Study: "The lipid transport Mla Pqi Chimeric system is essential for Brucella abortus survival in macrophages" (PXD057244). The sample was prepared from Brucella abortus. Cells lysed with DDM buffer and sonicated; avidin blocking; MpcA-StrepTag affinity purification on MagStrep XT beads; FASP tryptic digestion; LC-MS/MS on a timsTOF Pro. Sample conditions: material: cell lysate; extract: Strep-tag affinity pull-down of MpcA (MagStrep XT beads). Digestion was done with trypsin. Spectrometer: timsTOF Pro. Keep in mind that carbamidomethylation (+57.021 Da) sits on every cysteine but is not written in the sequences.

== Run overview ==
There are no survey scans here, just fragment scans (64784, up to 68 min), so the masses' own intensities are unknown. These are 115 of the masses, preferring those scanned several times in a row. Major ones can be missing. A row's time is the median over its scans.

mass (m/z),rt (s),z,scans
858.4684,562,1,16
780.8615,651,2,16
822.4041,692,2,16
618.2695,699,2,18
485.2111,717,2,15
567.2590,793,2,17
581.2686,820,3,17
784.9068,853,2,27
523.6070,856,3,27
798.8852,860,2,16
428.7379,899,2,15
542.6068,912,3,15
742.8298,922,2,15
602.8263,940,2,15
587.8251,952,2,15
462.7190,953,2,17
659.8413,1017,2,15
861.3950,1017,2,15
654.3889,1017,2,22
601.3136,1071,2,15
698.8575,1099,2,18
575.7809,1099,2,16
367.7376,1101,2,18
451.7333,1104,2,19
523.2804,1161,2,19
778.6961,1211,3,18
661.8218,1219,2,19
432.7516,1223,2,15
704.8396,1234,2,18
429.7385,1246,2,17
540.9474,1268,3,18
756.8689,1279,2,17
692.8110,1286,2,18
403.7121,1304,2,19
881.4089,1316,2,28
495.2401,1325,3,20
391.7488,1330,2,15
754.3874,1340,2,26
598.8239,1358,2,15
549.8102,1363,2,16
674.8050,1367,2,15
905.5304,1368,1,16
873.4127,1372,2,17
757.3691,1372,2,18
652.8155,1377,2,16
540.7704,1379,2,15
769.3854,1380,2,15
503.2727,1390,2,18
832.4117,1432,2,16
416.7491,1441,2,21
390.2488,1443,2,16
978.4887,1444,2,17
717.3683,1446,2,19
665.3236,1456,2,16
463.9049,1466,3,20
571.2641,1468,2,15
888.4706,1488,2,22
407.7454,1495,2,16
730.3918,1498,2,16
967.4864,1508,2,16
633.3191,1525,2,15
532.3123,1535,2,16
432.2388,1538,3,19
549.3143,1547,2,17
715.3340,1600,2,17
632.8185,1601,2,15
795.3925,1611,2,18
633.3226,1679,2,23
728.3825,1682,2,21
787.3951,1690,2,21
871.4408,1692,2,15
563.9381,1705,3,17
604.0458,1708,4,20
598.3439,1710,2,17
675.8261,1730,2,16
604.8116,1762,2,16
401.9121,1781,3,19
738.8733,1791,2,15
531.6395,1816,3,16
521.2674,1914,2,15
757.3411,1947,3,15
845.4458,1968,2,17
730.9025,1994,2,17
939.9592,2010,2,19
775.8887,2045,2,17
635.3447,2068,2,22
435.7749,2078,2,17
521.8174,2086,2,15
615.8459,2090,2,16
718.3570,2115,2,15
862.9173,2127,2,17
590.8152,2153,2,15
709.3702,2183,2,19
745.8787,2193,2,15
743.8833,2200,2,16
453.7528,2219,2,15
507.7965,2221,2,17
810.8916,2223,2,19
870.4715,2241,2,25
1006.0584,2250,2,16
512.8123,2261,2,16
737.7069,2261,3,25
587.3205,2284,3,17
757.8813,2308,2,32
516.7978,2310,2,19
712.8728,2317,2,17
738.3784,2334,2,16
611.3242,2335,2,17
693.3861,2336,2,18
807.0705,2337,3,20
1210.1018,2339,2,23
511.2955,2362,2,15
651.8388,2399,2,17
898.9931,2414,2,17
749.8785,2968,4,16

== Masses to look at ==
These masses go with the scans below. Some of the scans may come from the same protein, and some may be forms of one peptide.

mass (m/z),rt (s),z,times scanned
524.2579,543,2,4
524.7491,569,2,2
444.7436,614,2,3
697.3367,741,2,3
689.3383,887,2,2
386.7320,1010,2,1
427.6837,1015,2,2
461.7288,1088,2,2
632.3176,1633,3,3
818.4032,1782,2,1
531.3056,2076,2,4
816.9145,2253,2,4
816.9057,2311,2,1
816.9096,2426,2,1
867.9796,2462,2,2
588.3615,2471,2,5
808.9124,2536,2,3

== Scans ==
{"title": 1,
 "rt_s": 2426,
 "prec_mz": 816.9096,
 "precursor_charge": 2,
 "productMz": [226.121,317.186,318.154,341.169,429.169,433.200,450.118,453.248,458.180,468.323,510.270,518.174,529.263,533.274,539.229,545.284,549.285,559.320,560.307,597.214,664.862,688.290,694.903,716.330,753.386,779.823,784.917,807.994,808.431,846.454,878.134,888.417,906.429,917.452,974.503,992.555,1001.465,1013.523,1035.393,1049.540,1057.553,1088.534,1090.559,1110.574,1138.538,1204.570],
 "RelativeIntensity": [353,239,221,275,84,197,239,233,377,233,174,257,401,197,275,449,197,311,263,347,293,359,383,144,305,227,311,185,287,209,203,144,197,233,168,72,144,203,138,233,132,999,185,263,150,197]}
ID: M[+15.9949]GLGGLGGGLGGMPDLSK
ID confidence: tentative
Source protein: Signal recognition particle protein (ffh, Q57B63), if the peptide is right
Peaks accounted for:
- y5, 559.320
- y10, 974.503
- y12, 1088.534
- b3, 318.154
- b6, 545.284
- b9, 716.330
- y11-H2O, 1013.523
- p-CH4SO²⁺, 784.917

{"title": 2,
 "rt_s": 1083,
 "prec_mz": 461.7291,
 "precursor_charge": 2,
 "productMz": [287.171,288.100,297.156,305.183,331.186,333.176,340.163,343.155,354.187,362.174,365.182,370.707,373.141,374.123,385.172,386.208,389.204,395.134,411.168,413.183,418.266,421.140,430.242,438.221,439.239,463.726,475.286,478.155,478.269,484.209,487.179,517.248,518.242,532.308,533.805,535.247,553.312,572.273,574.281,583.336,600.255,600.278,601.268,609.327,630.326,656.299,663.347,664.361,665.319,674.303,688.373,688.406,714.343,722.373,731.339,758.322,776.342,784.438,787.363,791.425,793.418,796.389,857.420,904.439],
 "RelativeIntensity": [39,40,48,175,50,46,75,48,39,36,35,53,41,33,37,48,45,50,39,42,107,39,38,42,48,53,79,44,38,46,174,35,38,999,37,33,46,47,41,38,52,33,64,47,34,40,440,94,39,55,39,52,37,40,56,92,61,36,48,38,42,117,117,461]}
ID: QMMGGLASK
ID confidence: firm
Source protein: Signal recognition particle protein (ffh, Q57B63)
Peaks accounted for:
- y3, 305.183
- y4, 418.266
- y5, 475.286
- y6, 532.308
- y7, 663.347
- b8, 776.342
- y3-H2O, 287.171
- b3-H2O, 373.141
- b3-NH3, 374.123
- b5-H2O, 487.179
- b6-H2O, 600.255
- b8-H2O, 758.322

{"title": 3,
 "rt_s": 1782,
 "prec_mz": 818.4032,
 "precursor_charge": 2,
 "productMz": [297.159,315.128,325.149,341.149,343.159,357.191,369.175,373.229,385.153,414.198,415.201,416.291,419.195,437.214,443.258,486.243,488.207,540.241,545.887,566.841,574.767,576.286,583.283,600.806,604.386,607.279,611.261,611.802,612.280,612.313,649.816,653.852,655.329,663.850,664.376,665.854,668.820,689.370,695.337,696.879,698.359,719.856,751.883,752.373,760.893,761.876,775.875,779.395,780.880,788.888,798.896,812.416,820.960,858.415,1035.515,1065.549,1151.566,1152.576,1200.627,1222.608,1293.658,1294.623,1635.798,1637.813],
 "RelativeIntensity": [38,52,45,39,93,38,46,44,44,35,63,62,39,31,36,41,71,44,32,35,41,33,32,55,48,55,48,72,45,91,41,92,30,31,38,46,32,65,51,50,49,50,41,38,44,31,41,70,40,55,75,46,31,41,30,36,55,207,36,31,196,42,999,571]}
ID: DQVAASGLDDKVFDR
ID confidence: firm
Source protein: Signal recognition particle protein (ffh, Q57B63)
Peaks accounted for:
- y3, 437.214
- y5, 664.376
- y6, 779.395
- y10, 1151.566
- y10²⁺, 576.286
- y11, 1222.608
- y11²⁺, 611.802
- y12, 1293.658
- y14²⁺, 760.893
- b3, 343.159
- b4, 414.198
- y3-H2O, 419.195
- y14-H2O²⁺, 751.883
- y14-NH3²⁺, 752.373
- b3-H2O, 325.149
- p, 1635.798

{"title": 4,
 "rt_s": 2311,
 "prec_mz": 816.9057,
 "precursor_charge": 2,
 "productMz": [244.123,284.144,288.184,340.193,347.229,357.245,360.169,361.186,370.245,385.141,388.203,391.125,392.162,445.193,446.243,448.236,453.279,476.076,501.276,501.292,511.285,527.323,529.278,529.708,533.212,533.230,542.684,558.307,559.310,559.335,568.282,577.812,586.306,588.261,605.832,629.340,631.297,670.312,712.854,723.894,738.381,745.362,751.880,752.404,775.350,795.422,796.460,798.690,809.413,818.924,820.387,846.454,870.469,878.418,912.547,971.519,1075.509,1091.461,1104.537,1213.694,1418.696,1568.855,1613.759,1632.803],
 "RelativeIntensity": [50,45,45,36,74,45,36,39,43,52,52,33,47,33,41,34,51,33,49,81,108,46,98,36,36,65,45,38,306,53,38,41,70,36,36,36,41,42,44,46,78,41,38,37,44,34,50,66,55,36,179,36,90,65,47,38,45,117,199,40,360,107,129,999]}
ID: MGLGGLGGGLGGM[+15.9949]PDLSK
ID confidence: good
Source protein: Signal recognition particle protein (ffh, Q57B63)
Peaks accounted for:
- y3, 347.229
- y5, 559.310
- y8, 820.387
- y12, 1104.537
- b6, 529.278
- b7, 586.306
- y7-H2O, 745.362
- b3-H2O, 284.144
- b10-H2O, 795.422
- a7, 558.307
- p, 1632.803

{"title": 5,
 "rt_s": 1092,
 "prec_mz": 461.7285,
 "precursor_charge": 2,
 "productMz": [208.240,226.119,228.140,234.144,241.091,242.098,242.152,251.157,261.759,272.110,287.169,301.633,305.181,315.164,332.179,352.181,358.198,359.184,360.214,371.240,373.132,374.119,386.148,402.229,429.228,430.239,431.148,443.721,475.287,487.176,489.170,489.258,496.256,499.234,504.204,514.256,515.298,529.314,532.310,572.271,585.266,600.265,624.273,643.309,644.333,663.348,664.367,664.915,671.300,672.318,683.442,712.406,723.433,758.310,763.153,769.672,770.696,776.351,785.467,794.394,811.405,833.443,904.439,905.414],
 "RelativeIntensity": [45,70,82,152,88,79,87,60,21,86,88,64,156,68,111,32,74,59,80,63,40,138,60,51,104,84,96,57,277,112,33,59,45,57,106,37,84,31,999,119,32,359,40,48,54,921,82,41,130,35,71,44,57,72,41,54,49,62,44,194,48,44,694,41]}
The same precursor as scan 2 and at about the same time. The peaks in common include scan 2's b8, y3, y5, y6 and y7.
ID: QMMGGLASK
ID confidence: firm
Source protein: Signal recognition particle protein (ffh, Q57B63)
Peaks accounted for:
- y2, 234.144
- y3, 305.181
- y5, 475.287
- y6, 532.310
- y7, 663.348
- y7²⁺, 332.179
- y8, 794.394
- b8, 776.351
- y3-H2O, 287.169
- b2-H2O, 242.098
- b3-H2O, 373.132
- b3-NH3, 374.119
- b4-NH3, 431.148
- b5-H2O, 487.176
- b6-H2O, 600.265
- b7-H2O, 671.300
- internal GLA, 242.152

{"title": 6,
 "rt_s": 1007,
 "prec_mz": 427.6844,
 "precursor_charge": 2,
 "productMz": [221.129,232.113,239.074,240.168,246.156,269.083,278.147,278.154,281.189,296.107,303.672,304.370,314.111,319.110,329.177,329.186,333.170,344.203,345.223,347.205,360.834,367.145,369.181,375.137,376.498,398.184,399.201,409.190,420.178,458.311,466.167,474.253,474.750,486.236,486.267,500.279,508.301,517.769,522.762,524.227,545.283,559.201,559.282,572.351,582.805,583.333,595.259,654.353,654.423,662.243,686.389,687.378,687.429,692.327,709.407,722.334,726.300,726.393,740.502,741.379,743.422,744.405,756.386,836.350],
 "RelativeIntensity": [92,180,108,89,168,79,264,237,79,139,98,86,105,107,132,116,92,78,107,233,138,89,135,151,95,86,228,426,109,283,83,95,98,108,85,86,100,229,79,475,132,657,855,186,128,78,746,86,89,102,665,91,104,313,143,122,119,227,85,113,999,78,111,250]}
ID: QMADMMK
ID confidence: firm
Source protein: Signal recognition particle protein (ffh, Q57B63)
Peaks accounted for:
- y2, 278.154
- y3, 409.190
- y4, 524.227
- y5, 595.259
- y6, 726.300
- b5-H2O, 559.201
- a2, 232.113

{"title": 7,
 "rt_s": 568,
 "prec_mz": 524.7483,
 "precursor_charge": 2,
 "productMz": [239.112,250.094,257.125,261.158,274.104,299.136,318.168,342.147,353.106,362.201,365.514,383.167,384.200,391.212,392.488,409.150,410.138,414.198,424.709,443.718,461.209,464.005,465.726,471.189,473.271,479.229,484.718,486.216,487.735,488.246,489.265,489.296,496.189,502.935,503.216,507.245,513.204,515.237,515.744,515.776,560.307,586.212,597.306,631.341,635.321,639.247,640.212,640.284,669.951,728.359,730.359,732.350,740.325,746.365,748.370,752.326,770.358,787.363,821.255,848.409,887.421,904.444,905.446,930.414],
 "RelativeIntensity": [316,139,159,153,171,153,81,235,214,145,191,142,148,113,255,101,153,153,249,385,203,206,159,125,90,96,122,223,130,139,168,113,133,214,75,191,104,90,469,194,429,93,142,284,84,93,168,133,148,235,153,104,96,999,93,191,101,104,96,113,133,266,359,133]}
ID: GSGTN[+0.9840]AADINK
ID confidence: firm
Source protein: Signal recognition particle protein (ffh, Q57B63)
Peaks accounted for:
- y2, 261.158
- y4, 489.265
- y5, 560.307
- y6, 631.341
- y7, 746.365
- y9, 904.444
- y7-H2O, 728.359
- y9-NH3, 887.421
- y9-H2O²⁺, 443.718
- b6-H2O, 471.189
- p-H2O²⁺, 515.744
- internal GTN[+0.9840], 274.104
- internal ADIN, 414.198

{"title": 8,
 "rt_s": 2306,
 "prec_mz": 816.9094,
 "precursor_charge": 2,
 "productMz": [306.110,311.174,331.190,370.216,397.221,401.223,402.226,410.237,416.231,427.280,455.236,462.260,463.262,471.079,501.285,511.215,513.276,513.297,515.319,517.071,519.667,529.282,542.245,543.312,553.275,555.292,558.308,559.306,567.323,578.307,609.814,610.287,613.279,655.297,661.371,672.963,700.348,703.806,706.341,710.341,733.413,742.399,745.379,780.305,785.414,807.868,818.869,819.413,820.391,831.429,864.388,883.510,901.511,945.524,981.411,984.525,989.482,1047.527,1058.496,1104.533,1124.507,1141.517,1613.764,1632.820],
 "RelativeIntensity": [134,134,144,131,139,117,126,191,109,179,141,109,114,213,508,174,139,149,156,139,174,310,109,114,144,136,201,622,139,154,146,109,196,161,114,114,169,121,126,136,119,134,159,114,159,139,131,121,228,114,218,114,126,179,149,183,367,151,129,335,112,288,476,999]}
The same precursor as scan 4 and at about the same time. Recurring here: that scan's b6, y5, y8 and y12.
ID: MGLGGLGGGLGGM[+15.9949]PDLSK
ID confidence: good
Source protein: Signal recognition particle protein (ffh, Q57B63)
Peaks accounted for:
- y4, 462.260
- y5, 559.306
- y6, 706.341
- y8, 820.391
- y11, 1047.527
- y12, 1104.533
- b6, 529.282
- b9, 700.348
- a6, 501.285
- p, 1632.820

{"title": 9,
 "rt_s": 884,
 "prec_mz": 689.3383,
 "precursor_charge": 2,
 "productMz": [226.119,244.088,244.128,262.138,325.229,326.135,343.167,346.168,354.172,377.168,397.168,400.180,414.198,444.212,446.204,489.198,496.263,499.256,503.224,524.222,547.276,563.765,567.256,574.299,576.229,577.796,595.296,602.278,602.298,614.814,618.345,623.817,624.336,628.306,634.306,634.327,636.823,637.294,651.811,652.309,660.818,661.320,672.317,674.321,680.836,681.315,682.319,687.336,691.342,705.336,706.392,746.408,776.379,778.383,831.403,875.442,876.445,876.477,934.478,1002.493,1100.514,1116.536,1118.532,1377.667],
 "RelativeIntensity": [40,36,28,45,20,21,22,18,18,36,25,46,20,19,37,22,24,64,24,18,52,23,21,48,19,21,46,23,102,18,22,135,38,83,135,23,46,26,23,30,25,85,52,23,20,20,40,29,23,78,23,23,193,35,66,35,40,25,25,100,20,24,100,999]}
ID: MKDQVAASGLDDK
ID confidence: firm
Source protein: Signal recognition particle protein (ffh, Q57B63)
Peaks accounted for:
- y2, 262.138
- y3, 377.168
- y5, 547.276
- y6, 634.306
- y7, 705.336
- y8, 776.379
- y9, 875.442
- y11, 1118.532
- y12²⁺, 623.817
- b4, 503.224
- b5, 602.298
- b8, 831.403
- b11, 1116.536
- y2-H2O, 244.128
- y7-H2O, 687.336
- y11-H2O, 1100.514
- y12-H2O²⁺, 614.814
- a5, 574.299
- p-NH3²⁺, 680.836
- p, 1377.667
- internal DQVA, 414.198

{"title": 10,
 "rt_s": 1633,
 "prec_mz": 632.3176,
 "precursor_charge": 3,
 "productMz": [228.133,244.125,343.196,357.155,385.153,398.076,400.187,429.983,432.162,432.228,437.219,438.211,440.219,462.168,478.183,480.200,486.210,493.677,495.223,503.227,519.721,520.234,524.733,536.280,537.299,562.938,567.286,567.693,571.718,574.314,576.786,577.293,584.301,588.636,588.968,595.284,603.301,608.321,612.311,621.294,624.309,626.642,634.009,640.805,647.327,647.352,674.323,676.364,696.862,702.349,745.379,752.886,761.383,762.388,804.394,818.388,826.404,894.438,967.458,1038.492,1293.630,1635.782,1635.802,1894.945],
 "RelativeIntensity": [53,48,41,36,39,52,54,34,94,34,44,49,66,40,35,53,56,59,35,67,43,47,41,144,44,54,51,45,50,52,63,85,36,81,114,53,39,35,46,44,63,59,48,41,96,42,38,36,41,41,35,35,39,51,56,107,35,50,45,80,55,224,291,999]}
Against scan 9, the neutral mass is about 517.27 Da heavier. The peaks in common include scan 9's b4. Moved by the same mass: that scan's y3 to 894.438 (y7 here), y8 to 1293.630 (y12 here), y11 to 1635.802 (y15 here).
ID: MKDQVAASGLDDKVFDR
ID confidence: good
Source protein: Signal recognition particle protein (ffh, Q57B63)
Peaks accounted for:
- y3, 437.219
- y4, 536.280
- y7, 894.438
- y12, 1293.630
- y12²⁺, 647.327
- y13²⁺, 696.862
- y15, 1635.802
- y15²⁺, 818.388
- y16³⁺, 588.636
- b4, 503.227
- y5-NH3, 647.352
- y6-H2O, 761.383
- y6-NH3, 762.388
- y10-H2O²⁺, 567.286
- y11-NH3²⁺, 603.301
- b3-H2O, 357.155
- b4-NH3, 486.210
- p-NH3³⁺, 626.642
- p, 1894.945
- internal DKV, 343.196
- y16³⁺ isotope, 588.968

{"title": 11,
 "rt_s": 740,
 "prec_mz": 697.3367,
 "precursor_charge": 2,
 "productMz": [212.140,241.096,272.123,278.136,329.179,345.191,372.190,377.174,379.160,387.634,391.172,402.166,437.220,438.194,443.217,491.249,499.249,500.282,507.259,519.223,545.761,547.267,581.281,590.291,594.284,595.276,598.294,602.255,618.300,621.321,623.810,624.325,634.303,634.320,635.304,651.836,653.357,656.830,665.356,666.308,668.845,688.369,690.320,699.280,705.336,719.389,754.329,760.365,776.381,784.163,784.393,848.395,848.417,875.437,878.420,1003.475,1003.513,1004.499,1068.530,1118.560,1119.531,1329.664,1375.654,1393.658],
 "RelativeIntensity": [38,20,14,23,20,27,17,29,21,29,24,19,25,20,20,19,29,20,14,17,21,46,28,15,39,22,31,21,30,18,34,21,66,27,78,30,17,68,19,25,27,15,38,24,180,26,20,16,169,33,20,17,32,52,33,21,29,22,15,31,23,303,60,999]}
Relative to scan 9, this peptide measures about 16.00 Da heavier. Shared peaks include that scan's y3, y5, y6, y7, y8, y9 and y12²⁺. Moved by the same mass: scan 9's b4 to 519.223, b5 to 618.300.
ID: M[+15.9949]KDQVAASGLDDK
ID confidence: firm
Source protein: Signal recognition particle protein (ffh, Q57B63)
Peaks accounted for:
- y3, 377.174
- y5, 547.267
- y6, 634.303
- y7, 705.336
- y8, 776.381
- y9, 875.437
- y10, 1003.513
- y12²⁺, 623.810
- b3, 391.172
- b4, 519.223
- b5, 618.300
- b7, 760.365
- b2-CH4SO, 212.140
- b11-CH4SO, 1068.530
- p, 1393.658
- internal KDQ, 372.190

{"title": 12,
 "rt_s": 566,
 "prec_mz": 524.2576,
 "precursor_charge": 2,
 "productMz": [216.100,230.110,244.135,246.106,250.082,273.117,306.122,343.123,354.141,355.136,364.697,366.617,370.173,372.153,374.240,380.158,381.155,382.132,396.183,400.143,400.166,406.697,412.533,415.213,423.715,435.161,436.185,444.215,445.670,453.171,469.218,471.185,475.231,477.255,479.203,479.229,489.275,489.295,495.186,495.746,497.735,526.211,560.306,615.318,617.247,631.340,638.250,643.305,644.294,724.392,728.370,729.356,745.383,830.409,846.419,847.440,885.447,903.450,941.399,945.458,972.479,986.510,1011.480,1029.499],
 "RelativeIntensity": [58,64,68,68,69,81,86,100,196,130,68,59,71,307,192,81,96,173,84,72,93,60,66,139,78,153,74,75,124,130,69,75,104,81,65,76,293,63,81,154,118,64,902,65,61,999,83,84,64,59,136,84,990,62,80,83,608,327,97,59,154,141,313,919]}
Relative to scan 7, this peptide measures about 0.98 Da lighter. The peaks in common include scan 7's y5 and y6. Moved by the same mass: scan 7's y7 to 745.383, y9 to 903.450.
ID: GSGTNAADINK
ID confidence: firm
Source protein: Signal recognition particle protein (ffh, Q57B63)
Peaks accounted for:
- y3, 374.240
- y5, 560.306
- y6, 631.340
- y7, 745.383
- y8, 846.419
- y8²⁺, 423.715
- y9, 903.450
- y10²⁺, 495.746
- y9-H2O, 885.447
- y10-H2O, 972.479
- b5-NH3, 400.143
- b6-NH3, 471.185
- internal SGT, 246.106
- internal GTN, 273.117
- internal NAAD, 372.153

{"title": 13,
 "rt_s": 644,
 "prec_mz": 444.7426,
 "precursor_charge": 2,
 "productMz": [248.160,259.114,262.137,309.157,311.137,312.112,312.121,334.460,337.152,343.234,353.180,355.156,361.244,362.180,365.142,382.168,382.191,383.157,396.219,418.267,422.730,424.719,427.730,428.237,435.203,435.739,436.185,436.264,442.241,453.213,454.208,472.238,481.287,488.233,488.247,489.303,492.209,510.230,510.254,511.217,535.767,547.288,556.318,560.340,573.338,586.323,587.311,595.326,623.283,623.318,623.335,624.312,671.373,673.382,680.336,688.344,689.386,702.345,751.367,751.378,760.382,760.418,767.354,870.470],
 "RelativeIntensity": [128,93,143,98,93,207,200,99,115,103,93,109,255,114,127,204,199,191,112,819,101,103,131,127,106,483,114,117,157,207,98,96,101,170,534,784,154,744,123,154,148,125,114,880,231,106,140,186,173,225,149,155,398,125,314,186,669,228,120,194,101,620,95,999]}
ID: QAEAAGLTK
ID confidence: firm
Source protein: Signal recognition particle protein (ffh, Q57B63)
Peaks accounted for:
- y2, 248.160
- y3, 361.244
- y4, 418.267
- y5, 489.303
- y6, 560.340
- y7, 689.386
- y8, 760.418
- y3-H2O, 343.234
- y7-H2O, 671.373
- b3-H2O, 311.137
- b3-NH3, 312.121
- b4-H2O, 382.168
- b4-NH3, 383.157
- b5-H2O, 453.213
- b6-H2O, 510.230
- b6-NH3, 511.217
- b7-H2O, 623.318
- p-H2O²⁺, 435.739

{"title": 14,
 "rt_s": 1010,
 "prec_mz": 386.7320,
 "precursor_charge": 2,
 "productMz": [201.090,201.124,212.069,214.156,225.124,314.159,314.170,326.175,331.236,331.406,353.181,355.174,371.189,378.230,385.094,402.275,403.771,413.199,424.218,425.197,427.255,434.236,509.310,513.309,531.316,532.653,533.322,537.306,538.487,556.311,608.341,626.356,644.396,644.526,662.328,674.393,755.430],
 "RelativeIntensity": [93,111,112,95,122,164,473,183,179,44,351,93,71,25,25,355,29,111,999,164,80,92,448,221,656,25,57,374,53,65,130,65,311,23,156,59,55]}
ID: QLEALAK
ID confidence: good
Source protein: Signal recognition particle protein (ffh, Q57B63)
Peaks accounted for:
- y3, 331.236
- y4, 402.275
- y5, 531.316
- y6, 644.396
- b3, 371.189
- b6, 626.356
- y2-NH3, 201.124
- y5-H2O, 513.309
- b2-NH3, 225.124
- b3-H2O, 353.181
- b4-H2O, 424.218
- b4-NH3, 425.197
- b5-H2O, 537.306
- b6-H2O, 608.341
- a2, 214.156
- internal LEAL, 427.255

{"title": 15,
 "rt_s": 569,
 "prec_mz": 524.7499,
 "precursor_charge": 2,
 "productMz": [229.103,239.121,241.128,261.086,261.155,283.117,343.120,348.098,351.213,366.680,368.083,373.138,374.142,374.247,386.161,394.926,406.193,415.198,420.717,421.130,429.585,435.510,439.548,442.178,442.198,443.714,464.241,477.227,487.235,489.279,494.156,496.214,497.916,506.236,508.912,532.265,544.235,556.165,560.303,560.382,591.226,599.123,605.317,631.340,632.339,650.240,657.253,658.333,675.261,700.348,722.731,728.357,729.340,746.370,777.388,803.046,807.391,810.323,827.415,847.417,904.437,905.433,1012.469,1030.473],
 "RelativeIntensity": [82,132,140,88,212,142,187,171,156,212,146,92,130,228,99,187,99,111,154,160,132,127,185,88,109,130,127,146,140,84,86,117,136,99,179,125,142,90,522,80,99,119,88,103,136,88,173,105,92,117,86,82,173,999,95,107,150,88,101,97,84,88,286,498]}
The same precursor as scan 7 and at about the same time. Recurring here: that scan's y2, y5, y6, y7 and y9.
ID: GSGTN[+0.9840]AADINK
ID confidence: firm
Source protein: Signal recognition particle protein (ffh, Q57B63)
Peaks accounted for:
- y2, 261.155
- y3, 374.247
- y5, 560.303
- y6, 631.340
- y7, 746.370
- y8, 847.417
- y9, 904.437
- b8, 675.261
- y7-H2O, 728.357
- y7-NH3, 729.340
- y9-H2O²⁺, 443.714
- y10-H2O²⁺, 487.235
- b8-H2O, 657.253
- internal N[+0.9840]AAD, 373.138
- y9 isotope, 905.433

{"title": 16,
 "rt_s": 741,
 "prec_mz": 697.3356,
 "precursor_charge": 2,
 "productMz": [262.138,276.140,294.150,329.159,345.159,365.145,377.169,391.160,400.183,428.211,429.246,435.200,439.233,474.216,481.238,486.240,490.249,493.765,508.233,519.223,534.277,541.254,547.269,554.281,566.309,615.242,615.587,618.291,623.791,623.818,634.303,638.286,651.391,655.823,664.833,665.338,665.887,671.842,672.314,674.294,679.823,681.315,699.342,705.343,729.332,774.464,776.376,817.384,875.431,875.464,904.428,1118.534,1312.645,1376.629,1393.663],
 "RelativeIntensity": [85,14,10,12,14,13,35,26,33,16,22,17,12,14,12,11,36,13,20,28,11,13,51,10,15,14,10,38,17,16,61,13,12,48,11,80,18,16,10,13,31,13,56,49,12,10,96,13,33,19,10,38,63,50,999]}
Same precursor as scan 11 and at about the same time. Recurring here: that scan's b5, y3, y5, y6, y7, y8, y9 and y12²⁺.
ID: M[+15.9949]KDQVAASGLDDK
ID confidence: firm
Source protein: Signal recognition particle protein (ffh, Q57B63)
Peaks accounted for:
- y2, 262.138
- y3, 377.169
- y4, 490.249
- y5, 547.269
- y6, 634.303
- y7, 705.343
- y8, 776.376
- y9, 875.431
- y11, 1118.534
- y12²⁺, 623.818
- b2, 276.140
- b3, 391.160
- b4, 519.223
- b5, 618.291
- b9, 904.428
- b6-NH3, 672.314
- p-CH4SO²⁺, 665.338
- p, 1393.663

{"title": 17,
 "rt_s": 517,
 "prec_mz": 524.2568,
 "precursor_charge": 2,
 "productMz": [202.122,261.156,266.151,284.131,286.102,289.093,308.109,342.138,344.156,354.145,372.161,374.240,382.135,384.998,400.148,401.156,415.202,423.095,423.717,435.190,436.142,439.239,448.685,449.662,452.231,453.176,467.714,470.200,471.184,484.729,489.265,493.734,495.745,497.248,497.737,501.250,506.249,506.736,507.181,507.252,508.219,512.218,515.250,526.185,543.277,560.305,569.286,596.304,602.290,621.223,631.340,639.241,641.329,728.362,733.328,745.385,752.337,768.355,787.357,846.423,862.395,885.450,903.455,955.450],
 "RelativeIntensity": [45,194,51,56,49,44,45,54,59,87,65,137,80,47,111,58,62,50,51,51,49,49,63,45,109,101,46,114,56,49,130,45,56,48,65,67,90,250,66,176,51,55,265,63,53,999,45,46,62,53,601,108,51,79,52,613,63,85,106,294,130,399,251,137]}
Same precursor as scan 12. The peaks in common include that scan's y3, y5, y6, y7, y8, y8²⁺, y9 and y10²⁺.
ID: GSGTNAADINK
ID confidence: firm
Source protein: Signal recognition particle protein (ffh, Q57B63)
Peaks accounted for:
- y2, 261.156
- y3, 374.240
- y4, 489.265
- y5, 560.305
- y6, 631.340
- y7, 745.385
- y8, 846.423
- y8²⁺, 423.717
- y9, 903.455
- y9²⁺, 452.231
- y10²⁺, 495.745
- b9, 787.357
- y5-NH3, 543.277
- y7-NH3, 728.362
- y8-NH3²⁺, 415.202
- y9-H2O, 885.450
- b5-NH3, 400.148
- b6-H2O, 470.200
- b6-NH3, 471.184
- p-H2O²⁺, 515.250
- internal GTNA, 344.156

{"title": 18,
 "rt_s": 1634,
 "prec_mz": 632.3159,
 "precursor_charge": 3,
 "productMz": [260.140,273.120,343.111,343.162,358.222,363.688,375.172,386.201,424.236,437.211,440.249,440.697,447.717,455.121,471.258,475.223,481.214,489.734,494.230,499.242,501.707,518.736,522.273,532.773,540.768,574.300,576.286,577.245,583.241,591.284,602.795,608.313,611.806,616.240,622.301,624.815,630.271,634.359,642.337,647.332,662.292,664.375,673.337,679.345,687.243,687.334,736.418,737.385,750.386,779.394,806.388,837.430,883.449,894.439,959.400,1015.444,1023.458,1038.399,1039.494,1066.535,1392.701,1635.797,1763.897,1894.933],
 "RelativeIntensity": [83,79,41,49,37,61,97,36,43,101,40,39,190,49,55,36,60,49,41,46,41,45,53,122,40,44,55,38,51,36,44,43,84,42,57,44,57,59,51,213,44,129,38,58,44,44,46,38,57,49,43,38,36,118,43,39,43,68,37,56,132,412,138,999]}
Same precursor as scan 10 and at about the same time. Recurring here: that scan's y3, y7, y12²⁺ and y15.
ID: MKDQVAASGLDDKVFDR
ID confidence: firm
Source protein: Signal recognition particle protein (ffh, Q57B63)
Peaks accounted for:
- y3, 437.211
- y5, 664.375
- y6, 779.394
- y7, 894.439
- y7²⁺, 447.717
- y9²⁺, 532.773
- y10²⁺, 576.286
- y11²⁺, 611.806
- y12²⁺, 647.332
- y13, 1392.701
- y15, 1635.797
- y16, 1763.897
- b2, 260.140
- b3, 375.172
- b6, 673.337
- y2-NH3, 273.120
- y11-H2O²⁺, 602.795
- b7-H2O²⁺, 363.688
- p, 1894.933
- internal DQV, 343.162
- internal KDQV, 471.258

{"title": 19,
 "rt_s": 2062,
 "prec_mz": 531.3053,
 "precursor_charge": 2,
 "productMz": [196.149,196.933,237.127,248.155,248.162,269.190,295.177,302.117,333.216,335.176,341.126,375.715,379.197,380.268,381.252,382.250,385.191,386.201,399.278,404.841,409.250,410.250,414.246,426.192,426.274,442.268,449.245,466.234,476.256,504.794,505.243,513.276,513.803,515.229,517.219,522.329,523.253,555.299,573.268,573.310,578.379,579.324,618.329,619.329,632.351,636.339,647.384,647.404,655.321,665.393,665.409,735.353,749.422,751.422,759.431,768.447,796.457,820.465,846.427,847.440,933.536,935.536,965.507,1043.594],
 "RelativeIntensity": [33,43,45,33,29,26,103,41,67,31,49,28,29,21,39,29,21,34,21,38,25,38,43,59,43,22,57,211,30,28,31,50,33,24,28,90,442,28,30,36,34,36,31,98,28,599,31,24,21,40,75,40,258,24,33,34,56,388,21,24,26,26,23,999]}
ID: QLAIIGSMTK
ID confidence: firm
Source protein: Signal recognition particle protein (ffh, Q57B63)
Peaks accounted for:
- y2, 248.162
- y3, 379.197
- y4, 466.234
- y5, 523.253
- y6, 636.339
- y7, 749.422
- y8, 820.465
- y9, 933.536
- b4, 426.274
- y5-H2O, 505.243
- y6-H2O, 618.329
- b3-H2O, 295.177
- b4-NH3, 409.250
- b5-NH3, 522.329
- b7-H2O, 665.393

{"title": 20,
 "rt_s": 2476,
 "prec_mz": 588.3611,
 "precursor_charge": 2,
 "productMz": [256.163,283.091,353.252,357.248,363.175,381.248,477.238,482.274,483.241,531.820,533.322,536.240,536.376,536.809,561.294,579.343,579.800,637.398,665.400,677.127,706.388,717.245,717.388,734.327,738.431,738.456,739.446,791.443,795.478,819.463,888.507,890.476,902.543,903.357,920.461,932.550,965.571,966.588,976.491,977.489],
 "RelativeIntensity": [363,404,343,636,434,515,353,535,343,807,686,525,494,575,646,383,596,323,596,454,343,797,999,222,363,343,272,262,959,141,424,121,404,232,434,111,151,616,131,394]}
ID: LPGLGGGLPGLPK
ID confidence: firm
Source protein: Signal recognition particle protein (ffh, Q57B63)
Peaks accounted for:
- y3, 357.248
- y8, 738.456
- y9, 795.478
- y11, 965.571
- y12²⁺, 531.820
- b4, 381.248
- b8, 665.400
- b10, 819.463
- b11, 932.550
- a4, 353.252
- a8, 637.398

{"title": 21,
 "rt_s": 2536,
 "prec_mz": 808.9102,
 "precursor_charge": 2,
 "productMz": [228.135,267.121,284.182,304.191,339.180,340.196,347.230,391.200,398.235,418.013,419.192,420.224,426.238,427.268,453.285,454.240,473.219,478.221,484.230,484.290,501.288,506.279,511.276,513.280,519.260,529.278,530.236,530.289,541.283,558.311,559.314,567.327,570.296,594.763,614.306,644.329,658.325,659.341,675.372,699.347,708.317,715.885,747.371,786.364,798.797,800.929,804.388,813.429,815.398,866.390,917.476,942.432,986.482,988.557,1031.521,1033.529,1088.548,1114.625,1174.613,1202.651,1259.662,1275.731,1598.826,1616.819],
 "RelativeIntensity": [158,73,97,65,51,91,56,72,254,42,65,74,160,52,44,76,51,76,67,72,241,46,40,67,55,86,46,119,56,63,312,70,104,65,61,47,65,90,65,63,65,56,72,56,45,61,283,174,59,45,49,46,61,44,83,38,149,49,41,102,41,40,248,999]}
Against scan 4, the neutral mass is about 15.99 Da lighter. The peaks in common include that scan's b6, y3 and y5. Shifted by that mass: scan 4's y8 to 804.388, y12 to 1088.548.
ID: MGLGGLGGGLGGMPDLSK
ID confidence: good
Source protein: Signal recognition particle protein (ffh, Q57B63)
Peaks accounted for:
- y3, 347.230
- y5, 559.314
- y7, 747.371
- y8, 804.388
- y9, 917.476
- y11, 1031.521
- y12, 1088.548
- y15²⁺, 658.325
- b6, 529.278
- b10, 813.429
- b6-H2O, 511.276
- a6, 501.288
- p, 1616.819
- internal GLG, 228.135

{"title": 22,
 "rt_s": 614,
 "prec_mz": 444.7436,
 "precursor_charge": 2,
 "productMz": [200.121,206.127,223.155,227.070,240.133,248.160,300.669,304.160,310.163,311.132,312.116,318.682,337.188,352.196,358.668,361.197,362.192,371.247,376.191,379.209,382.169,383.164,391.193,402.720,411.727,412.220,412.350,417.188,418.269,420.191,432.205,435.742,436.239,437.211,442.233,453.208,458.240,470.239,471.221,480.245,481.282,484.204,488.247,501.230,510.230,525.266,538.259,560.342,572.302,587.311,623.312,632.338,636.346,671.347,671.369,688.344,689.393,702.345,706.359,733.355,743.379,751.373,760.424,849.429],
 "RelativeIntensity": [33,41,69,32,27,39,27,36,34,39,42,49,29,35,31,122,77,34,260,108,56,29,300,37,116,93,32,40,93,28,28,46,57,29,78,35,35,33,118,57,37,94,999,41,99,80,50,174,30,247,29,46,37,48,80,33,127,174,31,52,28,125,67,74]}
The same precursor as scan 13. The peaks in common include scan 13's y2, y4, y6, y7 and y8.
ID: QAEAAGLTK
ID confidence: firm
Source protein: Signal recognition particle protein (ffh, Q57B63)
Peaks accounted for:
- y2, 248.160
- y4, 418.269
- y6, 560.342
- y7, 689.393
- y8, 760.424
- b5, 471.221
- y7-H2O, 671.369
- b3-H2O, 311.132
- b3-NH3, 312.116
- b4-H2O, 382.169
- b4-NH3, 383.164
- b5-H2O, 453.208
- b6-H2O, 510.230
- b7-H2O, 623.312
- p-H2O²⁺, 435.742

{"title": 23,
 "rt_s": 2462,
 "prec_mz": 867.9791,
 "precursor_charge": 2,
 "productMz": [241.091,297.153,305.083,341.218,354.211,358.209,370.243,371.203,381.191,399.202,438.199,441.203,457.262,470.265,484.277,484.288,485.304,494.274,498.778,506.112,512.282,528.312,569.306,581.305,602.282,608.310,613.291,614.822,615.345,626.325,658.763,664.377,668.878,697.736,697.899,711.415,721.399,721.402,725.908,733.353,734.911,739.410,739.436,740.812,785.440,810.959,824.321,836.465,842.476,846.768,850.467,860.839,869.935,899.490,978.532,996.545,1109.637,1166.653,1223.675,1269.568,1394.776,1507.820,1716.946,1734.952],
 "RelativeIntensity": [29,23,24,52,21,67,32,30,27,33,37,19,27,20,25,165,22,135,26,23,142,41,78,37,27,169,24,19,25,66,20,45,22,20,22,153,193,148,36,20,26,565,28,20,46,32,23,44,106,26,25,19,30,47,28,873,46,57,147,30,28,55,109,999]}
ID: GGLGGGLGGLPGGGLSGLGGPK
ID confidence: firm
Source protein: Signal recognition particle protein (ffh, Q57B63)
Peaks accounted for:
- y4, 358.209
- y6, 528.312
- y7, 615.345
- y9, 785.440
- y10, 842.476
- y11, 899.490
- y12, 996.545
- y12²⁺, 498.778
- y13, 1109.637
- y14, 1166.653
- y15, 1223.675
- y16²⁺, 668.878
- y18²⁺, 725.908
- y19, 1507.820
- y20²⁺, 810.959
- b6, 399.202
- b7, 512.282
- b8, 569.306
- b9, 626.325
- b10, 739.410
- b11, 836.465
- y8-NH3, 711.415
- y12-H2O, 978.532
- b6-H2O, 381.191
- b7-H2O, 494.274
- b9-H2O, 608.310
- b10-H2O, 721.399
- a6, 371.203
- a7, 484.288
- p, 1734.952
- internal LGGL, 341.218

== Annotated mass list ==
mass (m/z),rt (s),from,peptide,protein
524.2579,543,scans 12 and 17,GSGTNAADINK,ffh
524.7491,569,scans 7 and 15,GSGTN[+0.9840]AADINK,ffh
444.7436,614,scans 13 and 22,QAEAAGLTK,ffh
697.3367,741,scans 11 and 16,M[+15.9949]KDQVAASGLDDK,ffh
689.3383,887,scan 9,MKDQVAASGLDDK,ffh
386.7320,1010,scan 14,QLEALAK,ffh
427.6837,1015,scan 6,QMADMMK,ffh
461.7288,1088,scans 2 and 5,QMMGGLASK,ffh
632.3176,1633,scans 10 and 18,MKDQVAASGLDDKVFDR,ffh
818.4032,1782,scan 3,DQVAASGLDDKVFDR,ffh
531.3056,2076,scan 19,QLAIIGSMTK,ffh
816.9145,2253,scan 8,MGLGGLGGGLGGM[+15.9949]PDLSK,ffh
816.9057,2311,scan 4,MGLGGLGGGLGGM[+15.9949]PDLSK,ffh
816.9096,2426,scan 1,M[+15.9949]GLGGLGGGLGGMPDLSK (uncertain),"ffh, if the peptide is right"
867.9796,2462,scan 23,GGLGGGLGGLPGGGLSGLGGPK,ffh
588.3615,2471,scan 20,LPGLGGGLPGLPK,ffh
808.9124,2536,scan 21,MGLGGLGGGLGGMPDLSK,ffh

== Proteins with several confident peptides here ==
- Scans 2, 3, 4, 5, 6, 7, 8, 9, 10, 11, 12, 13, 14, 15, 16, 17, 18, 19, 20, 21, 22 and 23: 12 peptides of Signal recognition particle protein (ffh, Q57B63). These scans cover residues 359-385, 405-415, 422-428, 440-466 and 471-521 of its 523 residues. Scan 1 may belong here too.